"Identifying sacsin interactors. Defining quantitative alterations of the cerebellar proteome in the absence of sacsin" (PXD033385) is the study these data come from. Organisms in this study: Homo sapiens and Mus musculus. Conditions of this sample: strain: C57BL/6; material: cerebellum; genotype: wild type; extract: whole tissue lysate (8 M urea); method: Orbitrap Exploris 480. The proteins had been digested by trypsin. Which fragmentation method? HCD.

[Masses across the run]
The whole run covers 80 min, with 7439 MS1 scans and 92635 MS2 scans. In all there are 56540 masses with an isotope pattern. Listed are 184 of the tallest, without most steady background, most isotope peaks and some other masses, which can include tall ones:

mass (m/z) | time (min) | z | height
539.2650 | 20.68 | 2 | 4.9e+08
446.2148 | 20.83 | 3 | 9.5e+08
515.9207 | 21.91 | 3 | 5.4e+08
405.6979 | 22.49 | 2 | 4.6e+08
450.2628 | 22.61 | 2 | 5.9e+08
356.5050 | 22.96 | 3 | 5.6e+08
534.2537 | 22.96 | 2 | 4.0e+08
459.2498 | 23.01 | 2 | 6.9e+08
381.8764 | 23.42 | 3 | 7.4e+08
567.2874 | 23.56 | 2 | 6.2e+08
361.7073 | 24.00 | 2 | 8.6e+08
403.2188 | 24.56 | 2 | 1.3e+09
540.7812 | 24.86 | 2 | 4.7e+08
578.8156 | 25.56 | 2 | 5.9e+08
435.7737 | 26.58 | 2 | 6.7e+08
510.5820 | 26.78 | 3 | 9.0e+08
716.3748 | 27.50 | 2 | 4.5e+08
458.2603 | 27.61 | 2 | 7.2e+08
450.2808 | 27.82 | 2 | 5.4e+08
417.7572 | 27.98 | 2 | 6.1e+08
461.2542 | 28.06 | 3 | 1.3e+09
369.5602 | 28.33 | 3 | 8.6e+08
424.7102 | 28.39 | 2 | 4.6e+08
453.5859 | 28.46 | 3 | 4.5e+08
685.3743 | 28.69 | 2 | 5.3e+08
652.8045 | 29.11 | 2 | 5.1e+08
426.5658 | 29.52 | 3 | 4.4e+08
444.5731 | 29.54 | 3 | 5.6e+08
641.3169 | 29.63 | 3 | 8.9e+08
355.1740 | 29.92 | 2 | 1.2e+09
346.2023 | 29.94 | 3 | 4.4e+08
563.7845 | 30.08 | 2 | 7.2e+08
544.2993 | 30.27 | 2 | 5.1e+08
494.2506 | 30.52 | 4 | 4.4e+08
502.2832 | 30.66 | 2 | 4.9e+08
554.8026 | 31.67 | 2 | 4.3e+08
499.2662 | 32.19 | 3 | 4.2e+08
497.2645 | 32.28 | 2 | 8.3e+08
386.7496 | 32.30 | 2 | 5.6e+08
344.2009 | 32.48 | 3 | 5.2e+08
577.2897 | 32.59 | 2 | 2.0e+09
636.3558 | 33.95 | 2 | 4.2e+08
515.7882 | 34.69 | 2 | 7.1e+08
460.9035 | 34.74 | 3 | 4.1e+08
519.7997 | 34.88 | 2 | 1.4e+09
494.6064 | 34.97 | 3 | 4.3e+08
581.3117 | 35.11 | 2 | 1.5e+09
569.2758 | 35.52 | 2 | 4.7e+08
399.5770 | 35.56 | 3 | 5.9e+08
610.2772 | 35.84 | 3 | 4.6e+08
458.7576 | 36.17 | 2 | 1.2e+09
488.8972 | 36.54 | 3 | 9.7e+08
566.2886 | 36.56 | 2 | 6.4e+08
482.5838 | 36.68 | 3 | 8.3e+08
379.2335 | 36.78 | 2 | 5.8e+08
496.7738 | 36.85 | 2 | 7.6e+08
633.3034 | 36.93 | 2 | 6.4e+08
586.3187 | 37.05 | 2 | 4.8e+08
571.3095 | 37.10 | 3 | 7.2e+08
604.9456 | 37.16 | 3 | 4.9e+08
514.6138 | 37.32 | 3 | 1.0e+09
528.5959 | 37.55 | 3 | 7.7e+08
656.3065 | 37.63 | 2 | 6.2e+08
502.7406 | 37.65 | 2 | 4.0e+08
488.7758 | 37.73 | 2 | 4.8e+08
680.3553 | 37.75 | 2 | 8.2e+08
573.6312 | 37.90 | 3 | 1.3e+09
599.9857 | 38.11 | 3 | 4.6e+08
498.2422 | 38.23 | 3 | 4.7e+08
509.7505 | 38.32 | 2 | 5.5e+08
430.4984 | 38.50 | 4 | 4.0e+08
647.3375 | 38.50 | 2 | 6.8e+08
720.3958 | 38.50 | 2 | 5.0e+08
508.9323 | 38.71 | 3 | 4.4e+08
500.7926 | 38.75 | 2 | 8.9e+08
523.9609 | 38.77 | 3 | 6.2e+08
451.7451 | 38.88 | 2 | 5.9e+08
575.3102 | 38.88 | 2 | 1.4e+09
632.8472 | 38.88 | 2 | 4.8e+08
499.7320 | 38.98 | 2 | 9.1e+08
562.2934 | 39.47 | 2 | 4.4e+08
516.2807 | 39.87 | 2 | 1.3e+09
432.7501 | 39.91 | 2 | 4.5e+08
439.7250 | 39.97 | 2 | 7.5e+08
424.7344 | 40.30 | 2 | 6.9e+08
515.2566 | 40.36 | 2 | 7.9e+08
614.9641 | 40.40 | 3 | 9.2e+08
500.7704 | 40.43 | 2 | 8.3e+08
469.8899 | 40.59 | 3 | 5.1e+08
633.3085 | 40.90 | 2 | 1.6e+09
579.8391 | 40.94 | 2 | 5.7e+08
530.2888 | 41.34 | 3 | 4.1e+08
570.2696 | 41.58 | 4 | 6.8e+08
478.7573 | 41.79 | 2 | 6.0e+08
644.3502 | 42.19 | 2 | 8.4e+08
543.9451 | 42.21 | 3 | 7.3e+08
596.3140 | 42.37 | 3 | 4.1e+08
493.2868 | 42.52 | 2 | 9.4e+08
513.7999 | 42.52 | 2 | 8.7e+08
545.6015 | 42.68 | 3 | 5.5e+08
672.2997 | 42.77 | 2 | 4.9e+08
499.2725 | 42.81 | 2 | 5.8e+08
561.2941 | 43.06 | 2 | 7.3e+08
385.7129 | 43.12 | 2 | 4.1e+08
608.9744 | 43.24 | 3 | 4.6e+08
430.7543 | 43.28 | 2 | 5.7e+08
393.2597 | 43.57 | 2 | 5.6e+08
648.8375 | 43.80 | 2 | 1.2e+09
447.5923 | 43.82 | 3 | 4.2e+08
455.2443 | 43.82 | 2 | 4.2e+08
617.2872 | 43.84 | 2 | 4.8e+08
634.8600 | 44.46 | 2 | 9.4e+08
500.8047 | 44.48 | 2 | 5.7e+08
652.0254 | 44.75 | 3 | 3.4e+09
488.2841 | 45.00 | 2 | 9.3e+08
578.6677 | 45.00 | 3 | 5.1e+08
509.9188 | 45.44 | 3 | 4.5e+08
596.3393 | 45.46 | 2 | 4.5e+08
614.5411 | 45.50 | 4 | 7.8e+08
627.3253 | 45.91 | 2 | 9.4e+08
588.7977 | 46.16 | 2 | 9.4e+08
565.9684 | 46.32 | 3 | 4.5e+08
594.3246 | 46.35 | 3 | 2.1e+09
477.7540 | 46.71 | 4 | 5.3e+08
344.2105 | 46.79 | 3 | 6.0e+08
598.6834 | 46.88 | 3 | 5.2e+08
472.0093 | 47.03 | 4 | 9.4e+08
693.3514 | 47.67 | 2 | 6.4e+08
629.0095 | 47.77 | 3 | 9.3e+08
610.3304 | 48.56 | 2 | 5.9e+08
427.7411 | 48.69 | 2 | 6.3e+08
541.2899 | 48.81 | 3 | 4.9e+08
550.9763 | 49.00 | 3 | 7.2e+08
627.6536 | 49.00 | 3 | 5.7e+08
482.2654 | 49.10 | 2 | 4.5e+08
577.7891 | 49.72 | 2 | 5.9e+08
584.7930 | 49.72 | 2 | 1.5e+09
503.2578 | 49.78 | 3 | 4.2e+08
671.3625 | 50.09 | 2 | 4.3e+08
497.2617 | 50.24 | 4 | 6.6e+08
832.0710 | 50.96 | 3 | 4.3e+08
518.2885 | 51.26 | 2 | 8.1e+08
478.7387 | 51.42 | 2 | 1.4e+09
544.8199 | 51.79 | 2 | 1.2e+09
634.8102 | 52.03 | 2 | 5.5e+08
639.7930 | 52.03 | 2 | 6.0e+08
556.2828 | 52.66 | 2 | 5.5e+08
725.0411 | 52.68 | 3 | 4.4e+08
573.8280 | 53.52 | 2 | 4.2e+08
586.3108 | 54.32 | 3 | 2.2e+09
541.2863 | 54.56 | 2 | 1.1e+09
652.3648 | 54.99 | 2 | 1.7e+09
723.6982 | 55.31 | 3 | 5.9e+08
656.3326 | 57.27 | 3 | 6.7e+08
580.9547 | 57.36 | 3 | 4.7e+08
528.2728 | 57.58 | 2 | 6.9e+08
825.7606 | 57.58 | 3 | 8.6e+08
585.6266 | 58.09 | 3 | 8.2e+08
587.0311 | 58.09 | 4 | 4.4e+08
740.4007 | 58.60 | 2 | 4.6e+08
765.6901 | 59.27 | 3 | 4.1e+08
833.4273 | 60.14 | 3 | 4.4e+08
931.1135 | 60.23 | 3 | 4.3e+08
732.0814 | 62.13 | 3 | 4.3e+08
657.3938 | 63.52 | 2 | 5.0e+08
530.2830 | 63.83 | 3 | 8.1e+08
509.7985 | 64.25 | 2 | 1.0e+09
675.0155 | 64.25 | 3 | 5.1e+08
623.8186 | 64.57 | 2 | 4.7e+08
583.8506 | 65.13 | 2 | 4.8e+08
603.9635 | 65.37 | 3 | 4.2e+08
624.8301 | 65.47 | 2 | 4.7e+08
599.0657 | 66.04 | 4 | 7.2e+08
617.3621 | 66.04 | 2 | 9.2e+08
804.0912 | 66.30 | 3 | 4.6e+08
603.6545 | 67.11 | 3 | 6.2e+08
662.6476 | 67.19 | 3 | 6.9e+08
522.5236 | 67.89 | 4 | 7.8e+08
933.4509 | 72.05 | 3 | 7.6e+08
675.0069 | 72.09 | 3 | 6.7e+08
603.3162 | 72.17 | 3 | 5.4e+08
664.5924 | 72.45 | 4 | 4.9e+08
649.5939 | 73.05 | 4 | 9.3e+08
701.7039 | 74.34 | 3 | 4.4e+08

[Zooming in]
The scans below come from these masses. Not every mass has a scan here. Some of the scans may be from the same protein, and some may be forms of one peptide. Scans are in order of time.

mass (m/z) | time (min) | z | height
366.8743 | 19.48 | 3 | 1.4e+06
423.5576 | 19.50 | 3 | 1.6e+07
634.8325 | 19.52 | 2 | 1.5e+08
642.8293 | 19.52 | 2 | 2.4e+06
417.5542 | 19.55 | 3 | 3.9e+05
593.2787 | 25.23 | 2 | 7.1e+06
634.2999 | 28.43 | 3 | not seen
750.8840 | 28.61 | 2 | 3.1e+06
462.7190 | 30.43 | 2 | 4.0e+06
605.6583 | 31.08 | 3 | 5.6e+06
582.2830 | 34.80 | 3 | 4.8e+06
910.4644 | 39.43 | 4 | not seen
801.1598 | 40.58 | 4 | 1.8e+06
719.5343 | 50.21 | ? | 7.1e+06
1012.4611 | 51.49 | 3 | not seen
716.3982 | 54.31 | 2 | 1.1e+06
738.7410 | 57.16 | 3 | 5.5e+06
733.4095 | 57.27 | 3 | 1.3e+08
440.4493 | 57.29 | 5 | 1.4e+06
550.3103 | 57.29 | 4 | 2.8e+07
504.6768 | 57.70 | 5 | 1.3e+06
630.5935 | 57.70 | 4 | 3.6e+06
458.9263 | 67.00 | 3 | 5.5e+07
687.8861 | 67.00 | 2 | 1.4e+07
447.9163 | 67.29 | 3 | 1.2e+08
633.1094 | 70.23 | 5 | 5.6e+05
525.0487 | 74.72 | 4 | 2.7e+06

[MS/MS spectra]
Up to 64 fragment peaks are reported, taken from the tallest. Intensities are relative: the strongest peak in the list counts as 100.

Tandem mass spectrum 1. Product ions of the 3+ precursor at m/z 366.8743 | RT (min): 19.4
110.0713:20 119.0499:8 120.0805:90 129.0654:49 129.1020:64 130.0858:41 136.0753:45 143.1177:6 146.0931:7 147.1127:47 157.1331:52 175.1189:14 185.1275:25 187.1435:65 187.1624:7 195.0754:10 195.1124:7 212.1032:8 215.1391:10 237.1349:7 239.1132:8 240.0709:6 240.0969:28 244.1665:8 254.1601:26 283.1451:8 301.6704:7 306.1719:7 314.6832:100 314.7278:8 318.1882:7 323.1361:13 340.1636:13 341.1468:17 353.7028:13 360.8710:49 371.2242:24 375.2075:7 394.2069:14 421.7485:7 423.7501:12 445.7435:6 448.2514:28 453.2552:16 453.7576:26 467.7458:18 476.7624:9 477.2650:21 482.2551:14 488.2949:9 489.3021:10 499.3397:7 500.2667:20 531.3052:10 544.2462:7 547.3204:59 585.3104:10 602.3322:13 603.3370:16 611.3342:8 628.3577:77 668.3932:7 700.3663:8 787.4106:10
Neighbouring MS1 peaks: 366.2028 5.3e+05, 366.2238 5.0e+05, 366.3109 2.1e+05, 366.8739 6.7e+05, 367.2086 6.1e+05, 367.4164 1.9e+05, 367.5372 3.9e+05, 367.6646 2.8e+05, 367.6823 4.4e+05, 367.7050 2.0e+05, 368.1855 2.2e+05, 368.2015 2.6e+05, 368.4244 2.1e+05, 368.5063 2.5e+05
Peptide: QQTLPRPMK (99%)
Matched peaks: 129.1020 [y1-H2O], 130.0858 [y1-NH3], 147.1127 [y1], 239.1132 [b2-H2O], 240.0969 [b2-NH3], 306.1719 [y5-NH3^2], 314.6832 [y5^2], 340.1636 [b3-H2O], 341.1468 [b3-NH3], 353.7028 [b6-H2O^2], 360.8710 [precursor-H2O^3], 371.2242 [y6^2], 375.2075 [y3], 421.7485 [y7^2], 467.7458 [b8-H2O^2], 477.2650 [y8-NH3^2], 482.2551 [int(PRPM)], 531.3052 [y4], 611.3342 [y5-NH3], 628.3577 [y5]

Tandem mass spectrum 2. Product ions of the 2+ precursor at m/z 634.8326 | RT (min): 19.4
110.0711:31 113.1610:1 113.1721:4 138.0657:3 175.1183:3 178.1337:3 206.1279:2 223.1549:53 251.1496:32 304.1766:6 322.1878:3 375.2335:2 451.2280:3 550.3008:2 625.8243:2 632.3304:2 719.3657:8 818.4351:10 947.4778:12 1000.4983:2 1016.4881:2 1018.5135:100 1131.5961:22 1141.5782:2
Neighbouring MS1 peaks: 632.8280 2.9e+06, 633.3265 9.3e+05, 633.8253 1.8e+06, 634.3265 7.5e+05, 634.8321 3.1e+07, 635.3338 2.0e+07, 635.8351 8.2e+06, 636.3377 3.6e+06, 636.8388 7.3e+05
Peptide: HIAEVSQEVTR (99%)
Matched peaks: 110.0711 [Imm-H], 175.1183 [y1], 223.1549 [a2], 251.1496 [b2], 304.1766 [b3-H2O], 322.1878 [b3], 375.2335 [y3], 451.2280 [b4], 550.3008 [b5], 625.8243 [precursor-H2O^2], 632.3304 [y5], 719.3657 [y6], 818.4351 [y7], 947.4778 [y8], 1000.4983 [y9-H2O], 1018.5135 [y9], 1131.5961 [y10]

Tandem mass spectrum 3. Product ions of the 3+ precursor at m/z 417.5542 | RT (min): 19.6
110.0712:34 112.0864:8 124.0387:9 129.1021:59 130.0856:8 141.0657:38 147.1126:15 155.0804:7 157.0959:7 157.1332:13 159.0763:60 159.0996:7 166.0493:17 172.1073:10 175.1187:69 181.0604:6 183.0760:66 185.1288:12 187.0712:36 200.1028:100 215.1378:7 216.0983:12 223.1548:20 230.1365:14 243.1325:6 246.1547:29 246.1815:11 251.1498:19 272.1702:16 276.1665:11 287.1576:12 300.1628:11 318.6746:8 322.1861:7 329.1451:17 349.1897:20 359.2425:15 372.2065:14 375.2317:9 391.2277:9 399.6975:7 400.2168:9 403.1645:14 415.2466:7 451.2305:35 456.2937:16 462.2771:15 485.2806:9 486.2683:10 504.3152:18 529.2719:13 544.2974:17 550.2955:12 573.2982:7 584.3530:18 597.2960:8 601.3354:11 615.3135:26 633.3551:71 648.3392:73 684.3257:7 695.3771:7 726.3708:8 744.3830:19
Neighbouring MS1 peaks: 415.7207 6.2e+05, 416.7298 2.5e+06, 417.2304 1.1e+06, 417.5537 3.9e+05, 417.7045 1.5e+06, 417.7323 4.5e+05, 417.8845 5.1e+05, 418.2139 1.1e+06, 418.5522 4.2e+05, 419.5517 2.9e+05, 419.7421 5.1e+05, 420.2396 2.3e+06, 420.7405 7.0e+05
Against scan 2, this peptide measures about 18.01 Da lighter. Shared peaks include that scan's b2, b3, b4, b5, y1 and y3.
Peptide: HIAEVSQE(-h2o)VTR (60%); HIAEVS(-h2o)QEVTR (30%)
Positional isomers that this scan does not fully resolve.
Matched peaks, assuming the first: 110.0712 [Imm-H], 112.0864 [Imm-R-NH3], 175.1187 [y1], 223.1548 [a2], 251.1498 [b2], 276.1665 [y2], 322.1861 [b3], 375.2317 [y3], 451.2305 [b4], 486.2683 [y4], 550.2955 [b5], 597.2960 [y5-NH3], 684.3257 [y6-NH3]

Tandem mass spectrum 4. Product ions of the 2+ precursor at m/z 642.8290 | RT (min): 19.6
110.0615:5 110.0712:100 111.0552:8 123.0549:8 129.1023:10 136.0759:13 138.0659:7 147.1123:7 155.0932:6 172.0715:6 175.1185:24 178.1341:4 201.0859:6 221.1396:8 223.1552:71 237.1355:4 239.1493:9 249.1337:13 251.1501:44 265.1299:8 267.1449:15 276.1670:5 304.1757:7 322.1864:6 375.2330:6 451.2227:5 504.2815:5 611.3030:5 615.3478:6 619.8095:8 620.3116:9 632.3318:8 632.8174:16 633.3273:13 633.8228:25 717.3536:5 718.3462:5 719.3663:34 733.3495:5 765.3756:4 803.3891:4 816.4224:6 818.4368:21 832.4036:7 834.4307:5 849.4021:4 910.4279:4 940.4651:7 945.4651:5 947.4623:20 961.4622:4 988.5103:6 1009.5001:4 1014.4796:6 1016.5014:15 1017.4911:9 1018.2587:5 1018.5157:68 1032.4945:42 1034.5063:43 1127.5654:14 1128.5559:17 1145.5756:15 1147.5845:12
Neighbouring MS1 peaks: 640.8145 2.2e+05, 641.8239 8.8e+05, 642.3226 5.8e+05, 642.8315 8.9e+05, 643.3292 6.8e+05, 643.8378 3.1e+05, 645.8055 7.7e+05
Peptide: unidentified

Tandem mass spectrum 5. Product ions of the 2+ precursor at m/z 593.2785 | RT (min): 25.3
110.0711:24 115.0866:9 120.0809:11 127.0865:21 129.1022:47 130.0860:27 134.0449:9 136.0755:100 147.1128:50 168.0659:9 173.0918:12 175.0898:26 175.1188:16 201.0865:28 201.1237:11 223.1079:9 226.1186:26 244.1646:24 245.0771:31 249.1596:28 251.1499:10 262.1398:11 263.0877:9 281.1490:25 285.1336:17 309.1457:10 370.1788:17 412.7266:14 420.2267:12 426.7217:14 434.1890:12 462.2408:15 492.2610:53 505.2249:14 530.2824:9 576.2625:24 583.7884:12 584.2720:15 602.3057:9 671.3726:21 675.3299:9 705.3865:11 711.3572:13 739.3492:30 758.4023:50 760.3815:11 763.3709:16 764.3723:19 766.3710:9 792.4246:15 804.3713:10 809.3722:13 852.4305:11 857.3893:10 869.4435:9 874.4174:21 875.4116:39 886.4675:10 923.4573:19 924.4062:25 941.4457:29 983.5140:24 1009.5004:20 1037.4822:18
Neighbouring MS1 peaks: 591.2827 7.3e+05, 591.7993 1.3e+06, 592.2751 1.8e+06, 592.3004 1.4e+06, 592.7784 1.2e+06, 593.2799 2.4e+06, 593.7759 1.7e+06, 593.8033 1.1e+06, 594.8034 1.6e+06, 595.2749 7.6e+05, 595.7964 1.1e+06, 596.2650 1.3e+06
Peptide: YSTHLHLAED (65%); something unlisted (35%)
Matched peaks: 110.0711 [Imm-H], 134.0449 [y1], 136.0755 [Imm-Y], 223.1079 [a2], 245.0771 [y2-H2O], 263.0877 [y2], 370.1788 [b6^2], 426.7217 [b7^2], 462.2408 [b8^2], 584.2720 [y5], 711.3572 [a6], 739.3492 [b6], 852.4305 [b7]

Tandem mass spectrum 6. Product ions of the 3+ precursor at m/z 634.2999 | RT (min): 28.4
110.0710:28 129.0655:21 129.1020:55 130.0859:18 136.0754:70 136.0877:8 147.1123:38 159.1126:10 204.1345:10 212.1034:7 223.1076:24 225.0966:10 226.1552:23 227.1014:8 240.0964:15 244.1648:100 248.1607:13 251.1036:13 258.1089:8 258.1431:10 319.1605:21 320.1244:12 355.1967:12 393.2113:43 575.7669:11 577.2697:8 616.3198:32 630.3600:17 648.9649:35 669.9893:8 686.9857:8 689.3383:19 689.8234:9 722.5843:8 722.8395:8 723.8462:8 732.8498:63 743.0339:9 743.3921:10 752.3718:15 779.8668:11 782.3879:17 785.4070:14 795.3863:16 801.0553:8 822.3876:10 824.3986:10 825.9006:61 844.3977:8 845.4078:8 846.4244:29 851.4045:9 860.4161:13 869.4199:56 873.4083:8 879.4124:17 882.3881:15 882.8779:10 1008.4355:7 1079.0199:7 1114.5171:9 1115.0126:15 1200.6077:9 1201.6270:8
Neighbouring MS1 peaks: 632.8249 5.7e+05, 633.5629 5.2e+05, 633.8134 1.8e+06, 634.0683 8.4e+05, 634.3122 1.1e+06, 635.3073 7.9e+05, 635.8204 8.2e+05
Peptide: YSSVSNIYSDHRYGPR (90%)
Matched peaks: 110.0710 [Imm-H], 136.0754 [Imm-Y], 223.1076 [a2], 251.1036 [b2], 320.1244 [b3-H2O], 393.2113 [y6^2], 575.7669 [y9^2], 689.3383 [y11^2], 723.8462 [y12-H2O^2], 732.8498 [y12^2], 782.3879 [y13^2], 785.4070 [y6], 825.9006 [y14^2], 860.4161 [y15-H2O^2], 869.4199 [y15^2]

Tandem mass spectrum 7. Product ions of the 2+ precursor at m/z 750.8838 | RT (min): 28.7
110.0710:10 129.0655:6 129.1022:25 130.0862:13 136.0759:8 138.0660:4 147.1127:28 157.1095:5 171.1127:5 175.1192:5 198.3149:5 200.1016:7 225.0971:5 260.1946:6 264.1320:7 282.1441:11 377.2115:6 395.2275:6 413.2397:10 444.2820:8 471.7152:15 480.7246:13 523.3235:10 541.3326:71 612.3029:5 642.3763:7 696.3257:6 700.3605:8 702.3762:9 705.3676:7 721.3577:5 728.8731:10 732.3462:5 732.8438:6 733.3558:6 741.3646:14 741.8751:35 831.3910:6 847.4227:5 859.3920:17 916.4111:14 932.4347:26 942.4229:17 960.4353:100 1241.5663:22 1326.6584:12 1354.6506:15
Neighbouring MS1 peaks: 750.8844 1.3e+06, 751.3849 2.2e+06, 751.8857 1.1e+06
Peptide: RPNPC(cam)AYTPPSLK (99%)
Matched peaks: 129.1022 [y1-H2O], 130.0862 [y1-NH3], 136.0759 [Imm-Y], 147.1127 [y1], 260.1946 [y2], 264.1320 [int(PPS-H2O)], 282.1441 [int(PPS)], 395.2275 [int(PPSL)], 444.2820 [y4], 471.7152 [b8-H2O^2], 480.7246 [b8^2], 523.3235 [y5-H2O], 541.3326 [y5], 642.3763 [y6], 696.3257 [b6], 741.8751 [precursor-H2O^2], 831.3910 [a7], 859.3920 [b7], 932.4347 [a8], 942.4229 [b8-H2O], 960.4353 [b8], 1241.5663 [b11], 1326.6584 [y12-H2O], 1354.6506 [b12]

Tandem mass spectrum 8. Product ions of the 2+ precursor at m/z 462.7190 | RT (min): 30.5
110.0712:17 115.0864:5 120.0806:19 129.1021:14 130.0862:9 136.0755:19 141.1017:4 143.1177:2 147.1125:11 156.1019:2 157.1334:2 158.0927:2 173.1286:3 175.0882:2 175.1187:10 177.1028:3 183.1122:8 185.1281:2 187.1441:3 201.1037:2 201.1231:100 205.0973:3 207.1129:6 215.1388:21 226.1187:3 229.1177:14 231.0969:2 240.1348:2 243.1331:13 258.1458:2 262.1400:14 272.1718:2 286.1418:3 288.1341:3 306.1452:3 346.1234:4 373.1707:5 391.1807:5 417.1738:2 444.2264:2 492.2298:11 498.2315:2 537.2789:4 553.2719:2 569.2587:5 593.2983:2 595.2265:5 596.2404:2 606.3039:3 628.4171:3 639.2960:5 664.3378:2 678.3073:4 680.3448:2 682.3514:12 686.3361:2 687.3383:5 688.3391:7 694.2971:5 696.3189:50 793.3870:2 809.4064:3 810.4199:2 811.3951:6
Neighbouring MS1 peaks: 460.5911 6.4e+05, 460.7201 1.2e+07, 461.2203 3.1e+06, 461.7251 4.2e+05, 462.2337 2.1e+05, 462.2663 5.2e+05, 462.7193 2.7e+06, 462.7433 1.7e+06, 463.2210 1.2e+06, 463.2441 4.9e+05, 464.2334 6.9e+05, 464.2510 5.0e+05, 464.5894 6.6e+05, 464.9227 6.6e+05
Peptide: DLGFTEDK (99%)
Matched peaks: 120.0806 [Imm-F], 129.1021 [y1-H2O], 130.0862 [y1-NH3], 147.1125 [y1], 177.1028 [int(GF-CO)], 201.1231 [a2], 205.0973 [int(GF)], 229.1177 [b2], 231.0969 [int(TE)], 258.1458 [a3], 262.1400 [y2], 286.1418 [b3], 288.1341 [int(GFT-H2O)], 306.1452 [int(GFT)], 346.1234 [int(TED)], 373.1707 [y3-H2O], 391.1807 [y3], 492.2298 [y4], 639.2960 [y5], 678.3073 [y6-H2O], 696.3189 [y6], 809.4064 [y7]

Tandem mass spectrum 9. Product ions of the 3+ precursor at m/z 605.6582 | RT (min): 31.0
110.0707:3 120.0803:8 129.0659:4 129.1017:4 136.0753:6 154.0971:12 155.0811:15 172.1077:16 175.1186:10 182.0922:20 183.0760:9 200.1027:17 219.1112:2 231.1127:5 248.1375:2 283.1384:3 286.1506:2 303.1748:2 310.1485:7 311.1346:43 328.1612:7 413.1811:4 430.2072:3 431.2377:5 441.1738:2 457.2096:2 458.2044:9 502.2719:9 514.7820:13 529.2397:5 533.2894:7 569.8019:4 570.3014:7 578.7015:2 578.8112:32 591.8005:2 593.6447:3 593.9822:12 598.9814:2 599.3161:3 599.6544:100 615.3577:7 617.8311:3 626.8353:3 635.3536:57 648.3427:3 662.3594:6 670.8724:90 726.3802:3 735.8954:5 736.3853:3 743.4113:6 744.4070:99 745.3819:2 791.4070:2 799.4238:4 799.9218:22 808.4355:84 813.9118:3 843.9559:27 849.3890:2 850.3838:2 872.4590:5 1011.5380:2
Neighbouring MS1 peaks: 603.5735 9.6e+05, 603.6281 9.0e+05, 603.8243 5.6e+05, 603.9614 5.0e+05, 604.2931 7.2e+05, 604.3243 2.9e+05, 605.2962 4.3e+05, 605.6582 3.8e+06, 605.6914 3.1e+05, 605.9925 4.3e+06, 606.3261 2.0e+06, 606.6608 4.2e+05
Peptide: QAQFALQREQLAQQR (99%)
Matched peaks: 120.0803 [Imm-F], 172.1077 [a2], 175.1186 [y1], 182.0922 [b2-H2O], 183.0760 [b2-NH3], 200.1027 [b2], 219.1112 [int(FA)], 286.1506 [y2-NH3], 303.1748 [y2], 310.1485 [b3-H2O], 311.1346 [b3-NH3], 328.1612 [b3], 431.2377 [y3], 458.2044 [b4-NH3], 502.2719 [y4], 514.7820 [y8^2], 529.2397 [b5-NH3], 569.8019 [y9-H2O^2], 570.3014 [y9-NH3^2], 578.8112 [y9^2], 591.8005 [b10-H2O^2], 599.6544 [precursor-H2O^3], 615.3577 [y5], 626.8353 [y10-NH3^2], 635.3536 [y10^2], 648.3427 [b11-H2O^2], 662.3594 [y11-NH3^2], 670.8724 [y11^2], 735.8954 [y12-NH3^2], 743.4113 [y6], 744.4070 [y12^2], 799.4238 [y13-H2O^2], 799.9218 [y13-NH3^2], 808.4355 [y13^2], 843.9559 [y14^2], 872.4590 [y7], 1011.5380 [y8-NH3]

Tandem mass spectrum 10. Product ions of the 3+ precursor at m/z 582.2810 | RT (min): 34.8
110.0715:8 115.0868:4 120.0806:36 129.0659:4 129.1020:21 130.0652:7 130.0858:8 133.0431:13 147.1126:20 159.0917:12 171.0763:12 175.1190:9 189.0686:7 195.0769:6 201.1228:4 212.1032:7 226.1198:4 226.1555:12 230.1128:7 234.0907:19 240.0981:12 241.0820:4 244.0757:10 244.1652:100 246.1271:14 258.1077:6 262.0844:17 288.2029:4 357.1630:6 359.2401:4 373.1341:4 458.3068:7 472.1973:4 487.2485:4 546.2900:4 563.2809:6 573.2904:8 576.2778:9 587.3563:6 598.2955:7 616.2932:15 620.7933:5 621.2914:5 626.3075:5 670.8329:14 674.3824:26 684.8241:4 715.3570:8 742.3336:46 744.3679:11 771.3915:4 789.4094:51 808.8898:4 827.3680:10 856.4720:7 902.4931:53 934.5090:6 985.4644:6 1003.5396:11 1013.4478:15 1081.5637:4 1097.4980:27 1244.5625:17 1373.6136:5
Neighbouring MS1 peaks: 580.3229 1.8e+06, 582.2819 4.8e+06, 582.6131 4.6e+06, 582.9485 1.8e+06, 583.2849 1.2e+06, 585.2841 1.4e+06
Peptide: QEFPREGWVEQDPK (99%)
Matched peaks: 120.0806 [Imm-F], 129.1020 [y1-H2O], 130.0858 [y1-NH3], 147.1126 [y1], 159.0917 [Imm-W], 226.1555 [y2-H2O], 230.1128 [a2], 240.0981 [b2-H2O], 241.0820 [b2-NH3], 244.1652 [y2], 258.1077 [b2], 373.1341 [int(EQD)], 487.2485 [y4], 576.2778 [precursor-H2O^3], 616.2932 [y5], 620.7933 [b10-H2O^2], 621.2914 [b10-H2O^2+i], 626.3075 [int(PREGW)], 670.8329 [y11^2], 684.8241 [b11-H2O^2], 715.3570 [y6], 742.3336 [b12-H2O^2], 744.3679 [y12^2], 808.8898 [y13^2], 827.3680 [b7-NH3], 1013.4478 [b8-NH3]

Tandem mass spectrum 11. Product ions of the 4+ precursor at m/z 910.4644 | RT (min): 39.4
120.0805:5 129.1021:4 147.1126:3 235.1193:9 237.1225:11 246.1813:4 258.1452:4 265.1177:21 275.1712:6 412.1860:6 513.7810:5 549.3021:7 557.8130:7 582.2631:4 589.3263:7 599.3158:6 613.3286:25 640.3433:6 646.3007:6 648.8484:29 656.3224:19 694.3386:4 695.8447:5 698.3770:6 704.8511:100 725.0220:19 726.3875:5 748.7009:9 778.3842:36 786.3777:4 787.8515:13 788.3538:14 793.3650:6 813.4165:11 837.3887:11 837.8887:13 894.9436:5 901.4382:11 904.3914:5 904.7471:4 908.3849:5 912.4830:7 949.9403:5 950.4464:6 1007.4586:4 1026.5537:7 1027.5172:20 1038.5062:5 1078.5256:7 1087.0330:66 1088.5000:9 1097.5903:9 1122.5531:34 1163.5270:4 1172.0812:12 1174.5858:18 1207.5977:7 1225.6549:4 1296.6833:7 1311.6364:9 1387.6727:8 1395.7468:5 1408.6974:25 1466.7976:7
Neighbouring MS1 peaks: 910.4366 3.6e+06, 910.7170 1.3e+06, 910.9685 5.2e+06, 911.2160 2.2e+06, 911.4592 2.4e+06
Peptide: VGSSLRPSLEAQAVAPSAEWSKPPRSSSSAVEDQK (90%)
Matched peaks: 129.1021 [a2], 147.1126 [y1], 258.1452 [y2-NH3], 275.1712 [y2], 513.7810 [b10^2], 549.3021 [b11^2], 613.3286 [b12^2], 640.3433 [b13-NH3^2], 648.8484 [b13^2], 694.3386 [y13^2], 698.3770 [b14^2], 725.0220 [y20^3], 748.7009 [y21^3], 894.9436 [y16^2], 950.4464 [y9], 1026.5537 [b10], 1038.5062 [y19^2], 1078.5256 [y20-NH3^2], 1087.0330 [y20^2], 1097.5903 [b11], 1122.5531 [y21^2], 1172.0812 [y22^2], 1207.5977 [y23^2], 1225.6549 [b12], 1296.6833 [b13], 1387.6727 [y13], 1395.7468 [b14], 1466.7976 [b15]
Probably co-isolated: TYFPHFDVSHGSAQVK (2+), giving 246.1813 [y2], 265.1177 [b2], 412.1860 [b3], 589.3263 [y6], 646.3007 [b5], 726.3875 [y7], 793.3650 [b6], 813.4165 [y8], 912.4830 [y9], 1007.4586 [b8], 1027.5172 [y10], 1174.5858 [y11], 1311.6364 [y12], 1408.6974 [y13]

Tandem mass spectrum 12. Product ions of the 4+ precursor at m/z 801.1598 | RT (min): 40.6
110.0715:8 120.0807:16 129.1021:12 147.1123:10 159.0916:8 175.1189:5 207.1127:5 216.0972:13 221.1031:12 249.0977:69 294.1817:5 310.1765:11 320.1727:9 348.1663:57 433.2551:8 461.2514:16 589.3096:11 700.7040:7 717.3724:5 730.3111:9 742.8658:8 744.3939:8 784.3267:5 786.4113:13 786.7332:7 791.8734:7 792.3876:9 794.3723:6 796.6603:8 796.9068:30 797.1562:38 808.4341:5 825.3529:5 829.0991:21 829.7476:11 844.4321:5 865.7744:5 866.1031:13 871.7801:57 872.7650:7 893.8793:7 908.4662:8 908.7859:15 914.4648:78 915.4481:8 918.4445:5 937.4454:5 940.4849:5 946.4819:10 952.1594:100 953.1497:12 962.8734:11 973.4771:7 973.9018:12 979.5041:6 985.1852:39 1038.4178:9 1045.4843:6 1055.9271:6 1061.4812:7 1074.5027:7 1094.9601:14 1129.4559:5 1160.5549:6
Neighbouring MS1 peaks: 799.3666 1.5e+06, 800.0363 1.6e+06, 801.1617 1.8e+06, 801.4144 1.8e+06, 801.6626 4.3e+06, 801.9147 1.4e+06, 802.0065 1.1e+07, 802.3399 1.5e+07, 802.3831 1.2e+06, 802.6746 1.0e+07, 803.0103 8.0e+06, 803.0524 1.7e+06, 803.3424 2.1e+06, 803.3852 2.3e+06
Peptide: (pyro)-QHVLQQQQEERQAQFALQREQLAQQR (90%)
Matched peaks: 110.0715 [Imm-H], 120.0807 [Imm-F], 175.1189 [y1], 221.1031 [a2], 249.0977 [b2], 320.1727 [a3], 348.1663 [b3], 433.2551 [a4], 461.2514 [b4], 589.3096 [b5], 700.7040 [y17^3], 717.3724 [b6], 786.4113 [y19^3], 796.6603 [precursor-H2O^4], 796.9068 [precursor-NH3^4], 797.1562 [precursor-NH3^4+i], 808.4341 [y13^2], 829.0991 [y20^3], 871.7801 [y21^3], 914.4648 [y22^3], 952.1594 [y23^3], 973.4771 [b8], 985.1852 [y24^3]

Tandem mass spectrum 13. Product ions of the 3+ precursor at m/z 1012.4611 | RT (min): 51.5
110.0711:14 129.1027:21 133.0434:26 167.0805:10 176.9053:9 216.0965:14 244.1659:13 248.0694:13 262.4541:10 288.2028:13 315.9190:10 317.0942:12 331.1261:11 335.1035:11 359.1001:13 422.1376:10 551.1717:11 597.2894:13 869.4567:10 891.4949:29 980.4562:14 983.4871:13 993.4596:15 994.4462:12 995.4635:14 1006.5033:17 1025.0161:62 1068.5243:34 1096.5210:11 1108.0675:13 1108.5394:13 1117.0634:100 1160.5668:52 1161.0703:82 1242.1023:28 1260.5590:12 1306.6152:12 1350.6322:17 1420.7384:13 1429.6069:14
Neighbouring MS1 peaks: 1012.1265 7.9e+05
Peptide: SSC(cam)SEYSPSPSLDSEAETLDGGPTRLYK picked at isotope +2 (90%)
Matched peaks: 129.1027 [y1-H2O], 133.0434 [Imm-C(cam)], 248.0694 [int(SC(cam))], 317.0942 [b3-H2O], 335.1035 [b3], 422.1376 [b4], 551.1717 [b5], 597.2894 [int(PSPSLD)], 891.4949 [y8], 1025.0161 [y19^2], 1068.5243 [y20^2], 1108.0675 [y21-H2O^2], 1108.5394 [y21-NH3^2], 1117.0634 [y21^2], 1160.5668 [y22^2], 1161.0703 [y22^2+i], 1242.1023 [y23^2], 1306.6152 [y24^2], 1420.7384 [y13]

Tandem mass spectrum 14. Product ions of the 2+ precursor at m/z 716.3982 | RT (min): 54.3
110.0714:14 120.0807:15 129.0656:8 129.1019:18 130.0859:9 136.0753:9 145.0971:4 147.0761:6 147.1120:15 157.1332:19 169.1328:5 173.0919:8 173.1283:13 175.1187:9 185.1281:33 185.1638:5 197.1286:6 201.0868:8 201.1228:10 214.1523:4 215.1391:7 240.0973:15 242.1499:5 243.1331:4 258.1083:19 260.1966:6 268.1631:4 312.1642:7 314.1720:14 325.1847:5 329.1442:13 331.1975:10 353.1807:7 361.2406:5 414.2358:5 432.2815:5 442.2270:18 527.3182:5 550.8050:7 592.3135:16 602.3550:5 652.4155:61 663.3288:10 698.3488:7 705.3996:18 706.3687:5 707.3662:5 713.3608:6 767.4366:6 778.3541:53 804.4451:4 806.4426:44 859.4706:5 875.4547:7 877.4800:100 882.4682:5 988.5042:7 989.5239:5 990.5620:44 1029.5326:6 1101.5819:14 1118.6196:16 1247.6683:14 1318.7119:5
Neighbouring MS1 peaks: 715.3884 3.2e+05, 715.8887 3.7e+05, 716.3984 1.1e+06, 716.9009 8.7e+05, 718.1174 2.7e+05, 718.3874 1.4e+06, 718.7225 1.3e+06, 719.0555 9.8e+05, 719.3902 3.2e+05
Peptide: LAEQIATLC(cam)ATLK (99%)
Matched peaks: 129.1019 [y1-H2O], 130.0859 [y1-NH3], 145.0971 [int(AT-CO)], 147.1120 [y1], 157.1332 [a2], 173.0919 [int(AT)], 185.1281 [b2], 197.1286 [int(TL-H2O)], 201.0868 [int(AE)], 215.1391 [int(TL)], 240.0973 [int(EQ-H2O)], 242.1499 [int(QI)], 258.1083 [int(EQ)], 260.1966 [y2], 314.1720 [b3], 329.1442 [int(AEQ)], 361.2406 [y3], 414.2358 [a4], 432.2815 [y4], 442.2270 [b4], 550.8050 [y10-H2O^2], 592.3135 [y5], 705.3996 [y6], 806.4426 [y7], 859.4706 [y8-H2O], 877.4800 [y8], 990.5620 [y9], 1101.5819 [y10-NH3], 1118.6196 [y10], 1247.6683 [y11], 1318.7119 [y12]

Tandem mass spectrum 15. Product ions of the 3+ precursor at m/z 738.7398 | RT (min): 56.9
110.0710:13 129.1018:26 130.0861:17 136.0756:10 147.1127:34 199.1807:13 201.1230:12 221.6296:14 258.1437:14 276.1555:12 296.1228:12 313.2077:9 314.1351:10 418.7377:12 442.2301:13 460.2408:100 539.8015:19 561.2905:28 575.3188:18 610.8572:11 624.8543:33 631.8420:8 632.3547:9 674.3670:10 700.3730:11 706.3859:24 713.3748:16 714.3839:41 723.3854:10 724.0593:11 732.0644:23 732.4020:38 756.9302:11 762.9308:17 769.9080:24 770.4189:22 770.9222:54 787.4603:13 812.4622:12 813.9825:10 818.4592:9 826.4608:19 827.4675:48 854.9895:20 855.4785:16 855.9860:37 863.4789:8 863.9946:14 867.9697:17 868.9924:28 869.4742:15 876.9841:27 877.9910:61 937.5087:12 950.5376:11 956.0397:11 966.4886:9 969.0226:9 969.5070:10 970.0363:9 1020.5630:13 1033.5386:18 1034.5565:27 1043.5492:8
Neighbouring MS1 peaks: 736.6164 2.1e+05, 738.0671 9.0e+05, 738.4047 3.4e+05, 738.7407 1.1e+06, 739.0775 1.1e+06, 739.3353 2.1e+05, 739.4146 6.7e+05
Peptide: unknown

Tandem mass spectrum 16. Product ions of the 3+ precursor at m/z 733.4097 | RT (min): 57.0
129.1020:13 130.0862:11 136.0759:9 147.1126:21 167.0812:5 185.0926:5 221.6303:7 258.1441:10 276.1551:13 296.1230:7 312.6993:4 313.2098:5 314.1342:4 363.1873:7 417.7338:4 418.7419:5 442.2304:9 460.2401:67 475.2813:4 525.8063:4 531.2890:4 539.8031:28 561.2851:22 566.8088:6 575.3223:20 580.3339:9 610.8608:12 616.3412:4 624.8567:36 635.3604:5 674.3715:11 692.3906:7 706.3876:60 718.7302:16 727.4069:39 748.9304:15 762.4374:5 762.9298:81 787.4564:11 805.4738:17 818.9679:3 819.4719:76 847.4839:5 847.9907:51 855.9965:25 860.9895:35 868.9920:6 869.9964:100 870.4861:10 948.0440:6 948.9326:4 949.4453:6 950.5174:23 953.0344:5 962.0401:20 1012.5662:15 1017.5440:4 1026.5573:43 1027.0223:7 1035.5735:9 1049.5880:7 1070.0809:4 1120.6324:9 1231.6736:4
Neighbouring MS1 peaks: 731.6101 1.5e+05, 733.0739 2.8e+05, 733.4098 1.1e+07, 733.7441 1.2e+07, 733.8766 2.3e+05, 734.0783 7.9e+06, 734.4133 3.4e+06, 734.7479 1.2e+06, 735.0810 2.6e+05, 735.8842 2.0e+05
Peptide: RREPLPSLEAVYLITPSEK (99%)
Matched peaks: 129.1020 [y1-H2O], 130.0862 [y1-NH3], 136.0759 [Imm-Y], 147.1126 [y1], 167.0812 [int(PS-H2O)], 185.0926 [int(PS)], 221.6303 [b3^2], 258.1441 [y2-H2O], 276.1551 [y2], 296.1230 [int(PSE-H2O)], 313.2098 [b2], 314.1342 [int(PSE)], 363.1873 [y3], 418.7419 [b7^2], 442.2304 [y4-H2O], 460.2401 [y4], 475.2813 [b8^2], 531.2890 [b9-NH3^2], 539.8031 [b9^2], 561.2851 [y5], 566.8088 [b10-NH3^2], 575.3223 [b10^2], 616.3412 [b11-NH3^2], 624.8567 [b11^2], 635.3604 [b5-NH3], 674.3715 [y6], 706.3876 [b12^2], 727.4069 [precursor-H2O^3], 762.9298 [b13^2], 787.4564 [y7], 819.4719 [b14^2], 860.9895 [b15-H2O^2], 869.9964 [b15^2], 950.5174 [y8], 953.0344 [b17-H2O^2], 962.0401 [b17^2], 1026.5573 [b18^2], 1049.5880 [y9], 1120.6324 [y10], 1231.6736 [b11-NH3]

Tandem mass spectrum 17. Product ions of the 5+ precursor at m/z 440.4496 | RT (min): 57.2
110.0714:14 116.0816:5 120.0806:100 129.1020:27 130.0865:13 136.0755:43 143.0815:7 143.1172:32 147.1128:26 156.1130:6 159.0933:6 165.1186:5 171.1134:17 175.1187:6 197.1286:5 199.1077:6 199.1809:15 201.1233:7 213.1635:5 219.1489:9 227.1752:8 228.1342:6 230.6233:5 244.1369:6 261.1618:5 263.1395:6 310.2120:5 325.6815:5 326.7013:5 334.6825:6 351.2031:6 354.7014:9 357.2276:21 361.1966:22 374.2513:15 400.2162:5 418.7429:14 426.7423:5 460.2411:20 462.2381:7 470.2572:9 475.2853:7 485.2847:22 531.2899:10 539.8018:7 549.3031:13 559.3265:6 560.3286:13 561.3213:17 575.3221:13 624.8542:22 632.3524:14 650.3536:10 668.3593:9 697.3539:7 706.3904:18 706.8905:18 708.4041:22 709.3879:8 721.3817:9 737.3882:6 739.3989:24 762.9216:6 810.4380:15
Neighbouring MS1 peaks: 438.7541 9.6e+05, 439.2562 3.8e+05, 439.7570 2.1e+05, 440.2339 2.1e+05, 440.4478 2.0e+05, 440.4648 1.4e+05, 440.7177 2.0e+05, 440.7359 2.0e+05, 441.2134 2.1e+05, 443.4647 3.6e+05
Same neutral mass as scan 16, in a different charge state and at about the same time. Recurring here: that scan's b8^2, b9^2, b10^2, b11^2, b12^2, b13^2, y1 and y4.
Peptide: RREPLPSLEAVYLITPSEK (99%)
Matched peaks: 129.1020 [y1-H2O], 130.0865 [y1-NH3], 136.0755 [Imm-Y], 147.1128 [y1], 230.6233 [y4^2], 326.7013 [b5^2], 418.7429 [b7^2], 460.2411 [y4], 475.2853 [b8^2], 531.2899 [b9-NH3^2], 539.8018 [b9^2], 575.3221 [b10^2], 624.8542 [b11^2], 706.3904 [b12^2], 706.8905 [b12^2+i], 762.9216 [b13^2]

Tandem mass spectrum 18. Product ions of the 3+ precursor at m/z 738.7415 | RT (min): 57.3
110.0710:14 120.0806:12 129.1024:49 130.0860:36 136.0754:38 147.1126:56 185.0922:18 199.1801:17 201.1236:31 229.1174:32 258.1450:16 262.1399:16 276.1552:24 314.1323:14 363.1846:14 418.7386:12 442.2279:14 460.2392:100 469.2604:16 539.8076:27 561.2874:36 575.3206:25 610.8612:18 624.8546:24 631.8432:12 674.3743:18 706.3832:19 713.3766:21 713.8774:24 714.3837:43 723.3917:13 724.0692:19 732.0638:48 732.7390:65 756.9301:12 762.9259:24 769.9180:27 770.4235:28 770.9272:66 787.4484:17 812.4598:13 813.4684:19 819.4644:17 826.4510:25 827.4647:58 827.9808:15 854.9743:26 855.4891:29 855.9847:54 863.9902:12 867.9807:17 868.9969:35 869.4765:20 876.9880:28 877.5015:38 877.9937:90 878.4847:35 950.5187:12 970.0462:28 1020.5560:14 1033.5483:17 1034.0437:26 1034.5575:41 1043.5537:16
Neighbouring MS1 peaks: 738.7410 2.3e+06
Peptide: none found

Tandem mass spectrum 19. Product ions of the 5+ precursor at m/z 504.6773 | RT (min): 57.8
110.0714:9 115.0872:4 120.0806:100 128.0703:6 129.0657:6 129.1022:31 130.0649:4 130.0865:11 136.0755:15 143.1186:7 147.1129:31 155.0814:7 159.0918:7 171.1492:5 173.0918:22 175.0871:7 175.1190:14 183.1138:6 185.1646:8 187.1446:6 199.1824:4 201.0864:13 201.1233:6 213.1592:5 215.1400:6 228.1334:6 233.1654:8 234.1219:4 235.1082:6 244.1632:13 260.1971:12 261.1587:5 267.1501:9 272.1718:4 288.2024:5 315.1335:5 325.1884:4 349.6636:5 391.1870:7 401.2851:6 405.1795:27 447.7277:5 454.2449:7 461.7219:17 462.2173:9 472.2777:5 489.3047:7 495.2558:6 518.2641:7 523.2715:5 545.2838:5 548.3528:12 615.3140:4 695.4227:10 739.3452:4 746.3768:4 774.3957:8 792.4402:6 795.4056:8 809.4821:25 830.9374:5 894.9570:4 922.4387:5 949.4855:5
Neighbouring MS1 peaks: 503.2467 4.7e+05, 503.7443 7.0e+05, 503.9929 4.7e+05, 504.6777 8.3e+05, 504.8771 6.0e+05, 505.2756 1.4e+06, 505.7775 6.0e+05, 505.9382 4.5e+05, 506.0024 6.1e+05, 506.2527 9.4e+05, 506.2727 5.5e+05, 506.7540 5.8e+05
Peptide: HREEEQLLVQRELQELQTIK (90%)
Matched peaks: 110.0714 [Imm-H], 129.1022 [y1-H2O], 130.0865 [y1-NH3], 147.1129 [y1], 260.1971 [y2], 405.1795 [b6^2], 461.7219 [b7^2], 472.2777 [y4-NH3], 489.3047 [y4], 518.2641 [b8^2], 774.3957 [b12^2], 830.9374 [b13^2], 922.4387 [b7]

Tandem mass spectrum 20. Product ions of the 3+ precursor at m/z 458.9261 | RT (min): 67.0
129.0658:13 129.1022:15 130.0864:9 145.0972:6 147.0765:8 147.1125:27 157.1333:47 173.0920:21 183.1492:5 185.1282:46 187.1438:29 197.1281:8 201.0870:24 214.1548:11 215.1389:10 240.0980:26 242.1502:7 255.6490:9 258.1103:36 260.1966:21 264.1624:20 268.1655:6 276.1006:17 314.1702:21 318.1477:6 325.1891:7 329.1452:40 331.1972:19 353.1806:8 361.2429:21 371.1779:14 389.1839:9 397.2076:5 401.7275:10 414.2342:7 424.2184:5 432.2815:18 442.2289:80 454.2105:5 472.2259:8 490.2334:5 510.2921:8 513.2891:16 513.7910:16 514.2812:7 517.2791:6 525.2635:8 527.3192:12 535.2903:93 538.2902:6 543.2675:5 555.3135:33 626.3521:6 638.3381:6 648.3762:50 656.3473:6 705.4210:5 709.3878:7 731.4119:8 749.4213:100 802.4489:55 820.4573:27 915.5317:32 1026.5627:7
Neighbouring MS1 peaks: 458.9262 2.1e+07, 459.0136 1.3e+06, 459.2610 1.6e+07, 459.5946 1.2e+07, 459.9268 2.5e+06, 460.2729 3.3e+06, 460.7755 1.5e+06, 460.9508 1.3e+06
Compared with scan 14, this peptide measures about 57.03 Da lighter. The peaks in common include that scan's b2, b3, b4, y1, y2, y3 and y4. Shifted by that mass: that scan's y5 to 535.2903, y6 to 648.3762, y7 to 749.4213, y8 to 820.4573.
Peptide: LAEQIATLCATLK (99%)
Matched peaks: 129.1022 [y1-H2O], 130.0864 [y1-NH3], 145.0972 [int(AT-CO)], 147.1125 [y1], 157.1333 [a2], 173.0920 [int(AT)], 185.1282 [b2], 187.1438 [int(TL-CO)], 197.1281 [int(TL-H2O)], 201.0870 [int(AE)], 214.1548 [int(QI-CO)], 215.1389 [int(TL)], 240.0980 [int(EQ-H2O)], 242.1502 [int(QI)], 258.1103 [int(EQ)], 260.1966 [y2], 276.1006 [int(CAT)], 314.1702 [b3], 318.1477 [int(TLC)], 329.1452 [int(AEQ)], 361.2429 [y3], 389.1839 [int(ATLC)], 401.7275 [y8-H2O^2], 414.2342 [a4], 424.2184 [b4-H2O], 432.2815 [y4], 442.2289 [b4], 517.2791 [y5-H2O], 527.3192 [a5], 535.2903 [y5], 538.2902 [b5-NH3], 555.3135 [b5], 626.3521 [b6], 648.3762 [y6], 709.3878 [b7-H2O], 731.4119 [y7-H2O], 749.4213 [y7], 802.4489 [y8-H2O], 820.4573 [y8], 915.5317 [y9-H2O]

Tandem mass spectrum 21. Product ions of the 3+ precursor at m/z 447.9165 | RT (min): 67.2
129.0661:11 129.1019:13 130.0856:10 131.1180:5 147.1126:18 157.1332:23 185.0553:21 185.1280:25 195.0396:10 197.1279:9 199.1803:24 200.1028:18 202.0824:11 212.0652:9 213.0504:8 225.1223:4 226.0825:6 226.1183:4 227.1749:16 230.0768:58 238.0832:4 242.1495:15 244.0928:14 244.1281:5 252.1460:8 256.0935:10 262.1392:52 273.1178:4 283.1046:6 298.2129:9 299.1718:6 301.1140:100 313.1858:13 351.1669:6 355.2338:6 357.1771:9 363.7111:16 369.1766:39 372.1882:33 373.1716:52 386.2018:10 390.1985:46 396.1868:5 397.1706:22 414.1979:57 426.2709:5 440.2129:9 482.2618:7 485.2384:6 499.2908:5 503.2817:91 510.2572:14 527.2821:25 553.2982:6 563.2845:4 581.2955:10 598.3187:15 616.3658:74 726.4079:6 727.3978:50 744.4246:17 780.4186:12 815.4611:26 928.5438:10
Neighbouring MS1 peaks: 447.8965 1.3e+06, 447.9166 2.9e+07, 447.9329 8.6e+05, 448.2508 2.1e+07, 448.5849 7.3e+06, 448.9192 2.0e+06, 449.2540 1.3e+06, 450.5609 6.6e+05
Peptide: DNALLAQLIQDK (99%)
Matched peaks: 129.1019 [y1-H2O], 130.0856 [y1-NH3], 147.1126 [y1], 157.1332 [int(AL-CO)], 185.1280 [int(AL)], 199.1803 [int(LL-CO)], 200.1028 [int(AQ)], 202.0824 [a2], 212.0652 [b2-H2O], 213.0504 [b2-NH3], 227.1749 [int(LL)], 230.0768 [b2], 242.1495 [int(QL)], 244.0928 [int(QD)], 244.1281 [y2-H2O], 252.1460 [y4^2], 262.1392 [y2], 273.1178 [a3], 283.1046 [b3-H2O], 298.2129 [int(ALL)], 299.1718 [int(NAL)], 301.1140 [b3], 313.1858 [int(LAQ)], 355.2338 [int(QLI)], 357.1771 [int(IQD)], 363.7111 [y6-H2O^2], 372.1882 [y3-H2O], 373.1716 [y3-NH3], 386.2018 [a4], 390.1985 [y3], 396.1868 [b4-H2O], 397.1706 [b4-NH3], 414.1979 [b4], 426.2709 [int(LLAQ)], 499.2908 [a5], 503.2817 [y4], 510.2572 [b5-NH3], 527.2821 [b5], 581.2955 [b6-NH3], 598.3187 [b6], 616.3658 [y5], 726.4079 [y6-H2O], 727.3978 [y6-NH3], 744.4246 [y6], 815.4611 [y7], 928.5438 [y8]

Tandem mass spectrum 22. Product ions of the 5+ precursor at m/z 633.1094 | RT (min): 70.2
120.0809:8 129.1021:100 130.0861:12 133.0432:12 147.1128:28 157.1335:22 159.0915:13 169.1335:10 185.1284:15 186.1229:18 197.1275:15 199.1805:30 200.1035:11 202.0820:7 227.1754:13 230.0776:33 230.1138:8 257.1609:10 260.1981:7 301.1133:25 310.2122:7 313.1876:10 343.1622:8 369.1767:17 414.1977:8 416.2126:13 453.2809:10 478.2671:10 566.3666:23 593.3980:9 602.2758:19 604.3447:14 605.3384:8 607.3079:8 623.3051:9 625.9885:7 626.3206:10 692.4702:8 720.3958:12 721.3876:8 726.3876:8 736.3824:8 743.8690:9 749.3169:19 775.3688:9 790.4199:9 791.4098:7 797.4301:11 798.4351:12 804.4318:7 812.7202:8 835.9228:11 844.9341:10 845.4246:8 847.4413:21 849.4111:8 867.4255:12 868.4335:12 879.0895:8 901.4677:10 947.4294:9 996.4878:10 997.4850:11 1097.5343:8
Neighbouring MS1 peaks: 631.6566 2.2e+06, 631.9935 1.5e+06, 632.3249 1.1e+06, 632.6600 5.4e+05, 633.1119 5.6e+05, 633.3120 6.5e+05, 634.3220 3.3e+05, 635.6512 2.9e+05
Against scan 21, this peptide measures about 1819.78 Da heavier. Shared peaks include that scan's b2, b3, b4 and y1.
Peptide: DNALLAQLIQDKLDAYKADDPTM(ox)GEGPDK (90%)
Matched peaks: 129.1021 [y1-H2O], 130.0861 [y1-NH3], 147.1128 [y1], 202.0820 [a2], 230.0776 [b2], 301.1133 [b3], 313.1876 [int(LAQ)], 414.1977 [b4], 416.2126 [y4], 602.2758 [y6], 726.3876 [b7], 749.3169 [y7], 812.7202 [y22^3], 879.0895 [y24^3], 947.4294 [y9]
Probably co-isolated: AGKPVIC(cam)ATQM(ox)LESMIK (3+), giving 257.1609 [b3], 260.1981 [y2], 453.2809 [b5], 478.2671 [y4], 566.3666 [b6], 607.3079 [y5], 720.3958 [y6], 797.4301 [b8], 867.4255 [y7]

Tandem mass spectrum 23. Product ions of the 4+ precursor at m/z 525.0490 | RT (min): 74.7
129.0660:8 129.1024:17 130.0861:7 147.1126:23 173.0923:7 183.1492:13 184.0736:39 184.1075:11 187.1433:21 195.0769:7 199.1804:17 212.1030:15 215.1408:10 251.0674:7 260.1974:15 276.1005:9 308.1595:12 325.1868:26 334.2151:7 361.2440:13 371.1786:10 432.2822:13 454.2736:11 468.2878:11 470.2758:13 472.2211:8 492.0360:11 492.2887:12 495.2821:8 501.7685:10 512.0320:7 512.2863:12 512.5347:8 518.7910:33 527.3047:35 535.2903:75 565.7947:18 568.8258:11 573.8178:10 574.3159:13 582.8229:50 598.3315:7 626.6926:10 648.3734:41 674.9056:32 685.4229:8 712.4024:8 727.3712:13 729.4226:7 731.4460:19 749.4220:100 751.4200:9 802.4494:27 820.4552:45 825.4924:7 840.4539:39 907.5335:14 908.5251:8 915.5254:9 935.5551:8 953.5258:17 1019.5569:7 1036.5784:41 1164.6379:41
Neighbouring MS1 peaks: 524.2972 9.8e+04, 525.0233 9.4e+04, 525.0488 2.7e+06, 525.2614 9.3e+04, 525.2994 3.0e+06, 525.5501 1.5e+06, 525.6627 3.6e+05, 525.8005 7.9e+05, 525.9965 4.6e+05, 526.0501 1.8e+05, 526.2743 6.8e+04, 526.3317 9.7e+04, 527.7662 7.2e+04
Compared with scan 14, the neutral mass is about 665.39 Da heavier. The peaks in common include scan 14's y1, y2, y3 and y4.
Peptide: NPILERLAEQIATLCATLK (99%)
Matched peaks: 129.1024 [y1-H2O], 130.0861 [y1-NH3], 147.1126 [y1], 173.0923 [int(AT)], 184.1075 [a2], 187.1433 [int(TL-CO)], 195.0769 [b2-NH3], 212.1030 [b2], 215.1408 [int(TL)], 260.1974 [y2], 276.1005 [int(CAT)], 308.1595 [b3-NH3], 325.1868 [b3], 361.2440 [y3], 432.2822 [y4], 454.2736 [b8^2], 518.7910 [b9^2], 535.2903 [y5], 573.8178 [b10-H2O^2], 574.3159 [b10-H2O^2+i], 582.8229 [b10^2], 648.3734 [y6], 749.4220 [y7], 802.4494 [y8-H2O], 820.4552 [y8], 907.5335 [b8], 915.5254 [y9-H2O], 1019.5569 [b9-NH3], 1036.5784 [b9], 1164.6379 [b10]

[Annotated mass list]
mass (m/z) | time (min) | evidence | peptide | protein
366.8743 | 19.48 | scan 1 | QQTLPRPMK | Bsn
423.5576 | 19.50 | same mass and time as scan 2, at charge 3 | HIAEVSQEVTR | Stxbp1
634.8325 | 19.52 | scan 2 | HIAEVSQEVTR | Stxbp1
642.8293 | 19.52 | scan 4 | unknown | -
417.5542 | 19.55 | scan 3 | HIAEVSQE(-h2o)VTR (site uncertain) | Stxbp1
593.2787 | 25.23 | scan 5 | YSTHLHLAED (uncertain) | Stxbp1, if the peptide is right
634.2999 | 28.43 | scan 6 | YSSVSNIYSDHRYGPR | Bsn
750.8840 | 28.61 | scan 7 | RPNPC(cam)AYTPPSLK | Ppp1r1b
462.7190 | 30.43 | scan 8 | DLGFTEDK | Bsn
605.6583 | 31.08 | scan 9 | QAQFALQREQLAQQR | Bsn
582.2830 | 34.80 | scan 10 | QEFPREGWVEQDPK | Gk (or a close relative)
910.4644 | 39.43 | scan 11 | VGSSLRPSLEAQAVAPSAEWSKPPRSSSSAVEDQK | Bsn
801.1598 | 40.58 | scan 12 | (pyro)-QHVLQQQQEERQAQFALQREQLAQQR | Bsn
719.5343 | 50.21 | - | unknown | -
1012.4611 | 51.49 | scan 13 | SSC(cam)SEYSPSPSLDSEAETLDGGPTRLYK picked at isotope +2 | Bsn
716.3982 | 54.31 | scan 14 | LAEQIATLC(cam)ATLK | Stxbp1
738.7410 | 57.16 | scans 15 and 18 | unknown | -
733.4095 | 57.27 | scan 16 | RREPLPSLEAVYLITPSEK | Stxbp1
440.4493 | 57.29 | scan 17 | RREPLPSLEAVYLITPSEK | Stxbp1
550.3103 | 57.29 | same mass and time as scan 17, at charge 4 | RREPLPSLEAVYLITPSEK | Stxbp1
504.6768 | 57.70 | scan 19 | HREEEQLLVQRELQELQTIK | Bsn
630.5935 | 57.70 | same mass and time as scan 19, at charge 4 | HREEEQLLVQRELQELQTIK | Bsn
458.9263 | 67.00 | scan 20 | LAEQIATLCATLK | Stxbp1
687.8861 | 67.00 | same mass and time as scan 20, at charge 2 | LAEQIATLCATLK | Stxbp1
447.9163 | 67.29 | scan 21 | DNALLAQLIQDK | Stxbp1
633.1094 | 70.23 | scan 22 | DNALLAQLIQDKLDAYKADDPTM(ox)GEGPDK | Stxbp1
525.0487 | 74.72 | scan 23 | NPILERLAEQIATLCATLK | Stxbp1

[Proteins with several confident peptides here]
- Scans 1, 6, 8, 9, 11, 12, 13 and 19: 8 peptides of Protein bassoon (Bsn, O88737). These scans cover residues 740-774, 1131-1158, 1288-1295, 2066-2081, 2412-2457 and 2845-2853 of its 3942 residues.
- Scans 2, 3, 14, 16, 17, 20, 21, 22 and 23: 6 peptides of Syntaxin-binding protein 1 (Stxbp1, O08599). These scans cover residues 64-82, 166-184, 197-225 and 295-305 of its 594 residues. Scan 5 may belong here too.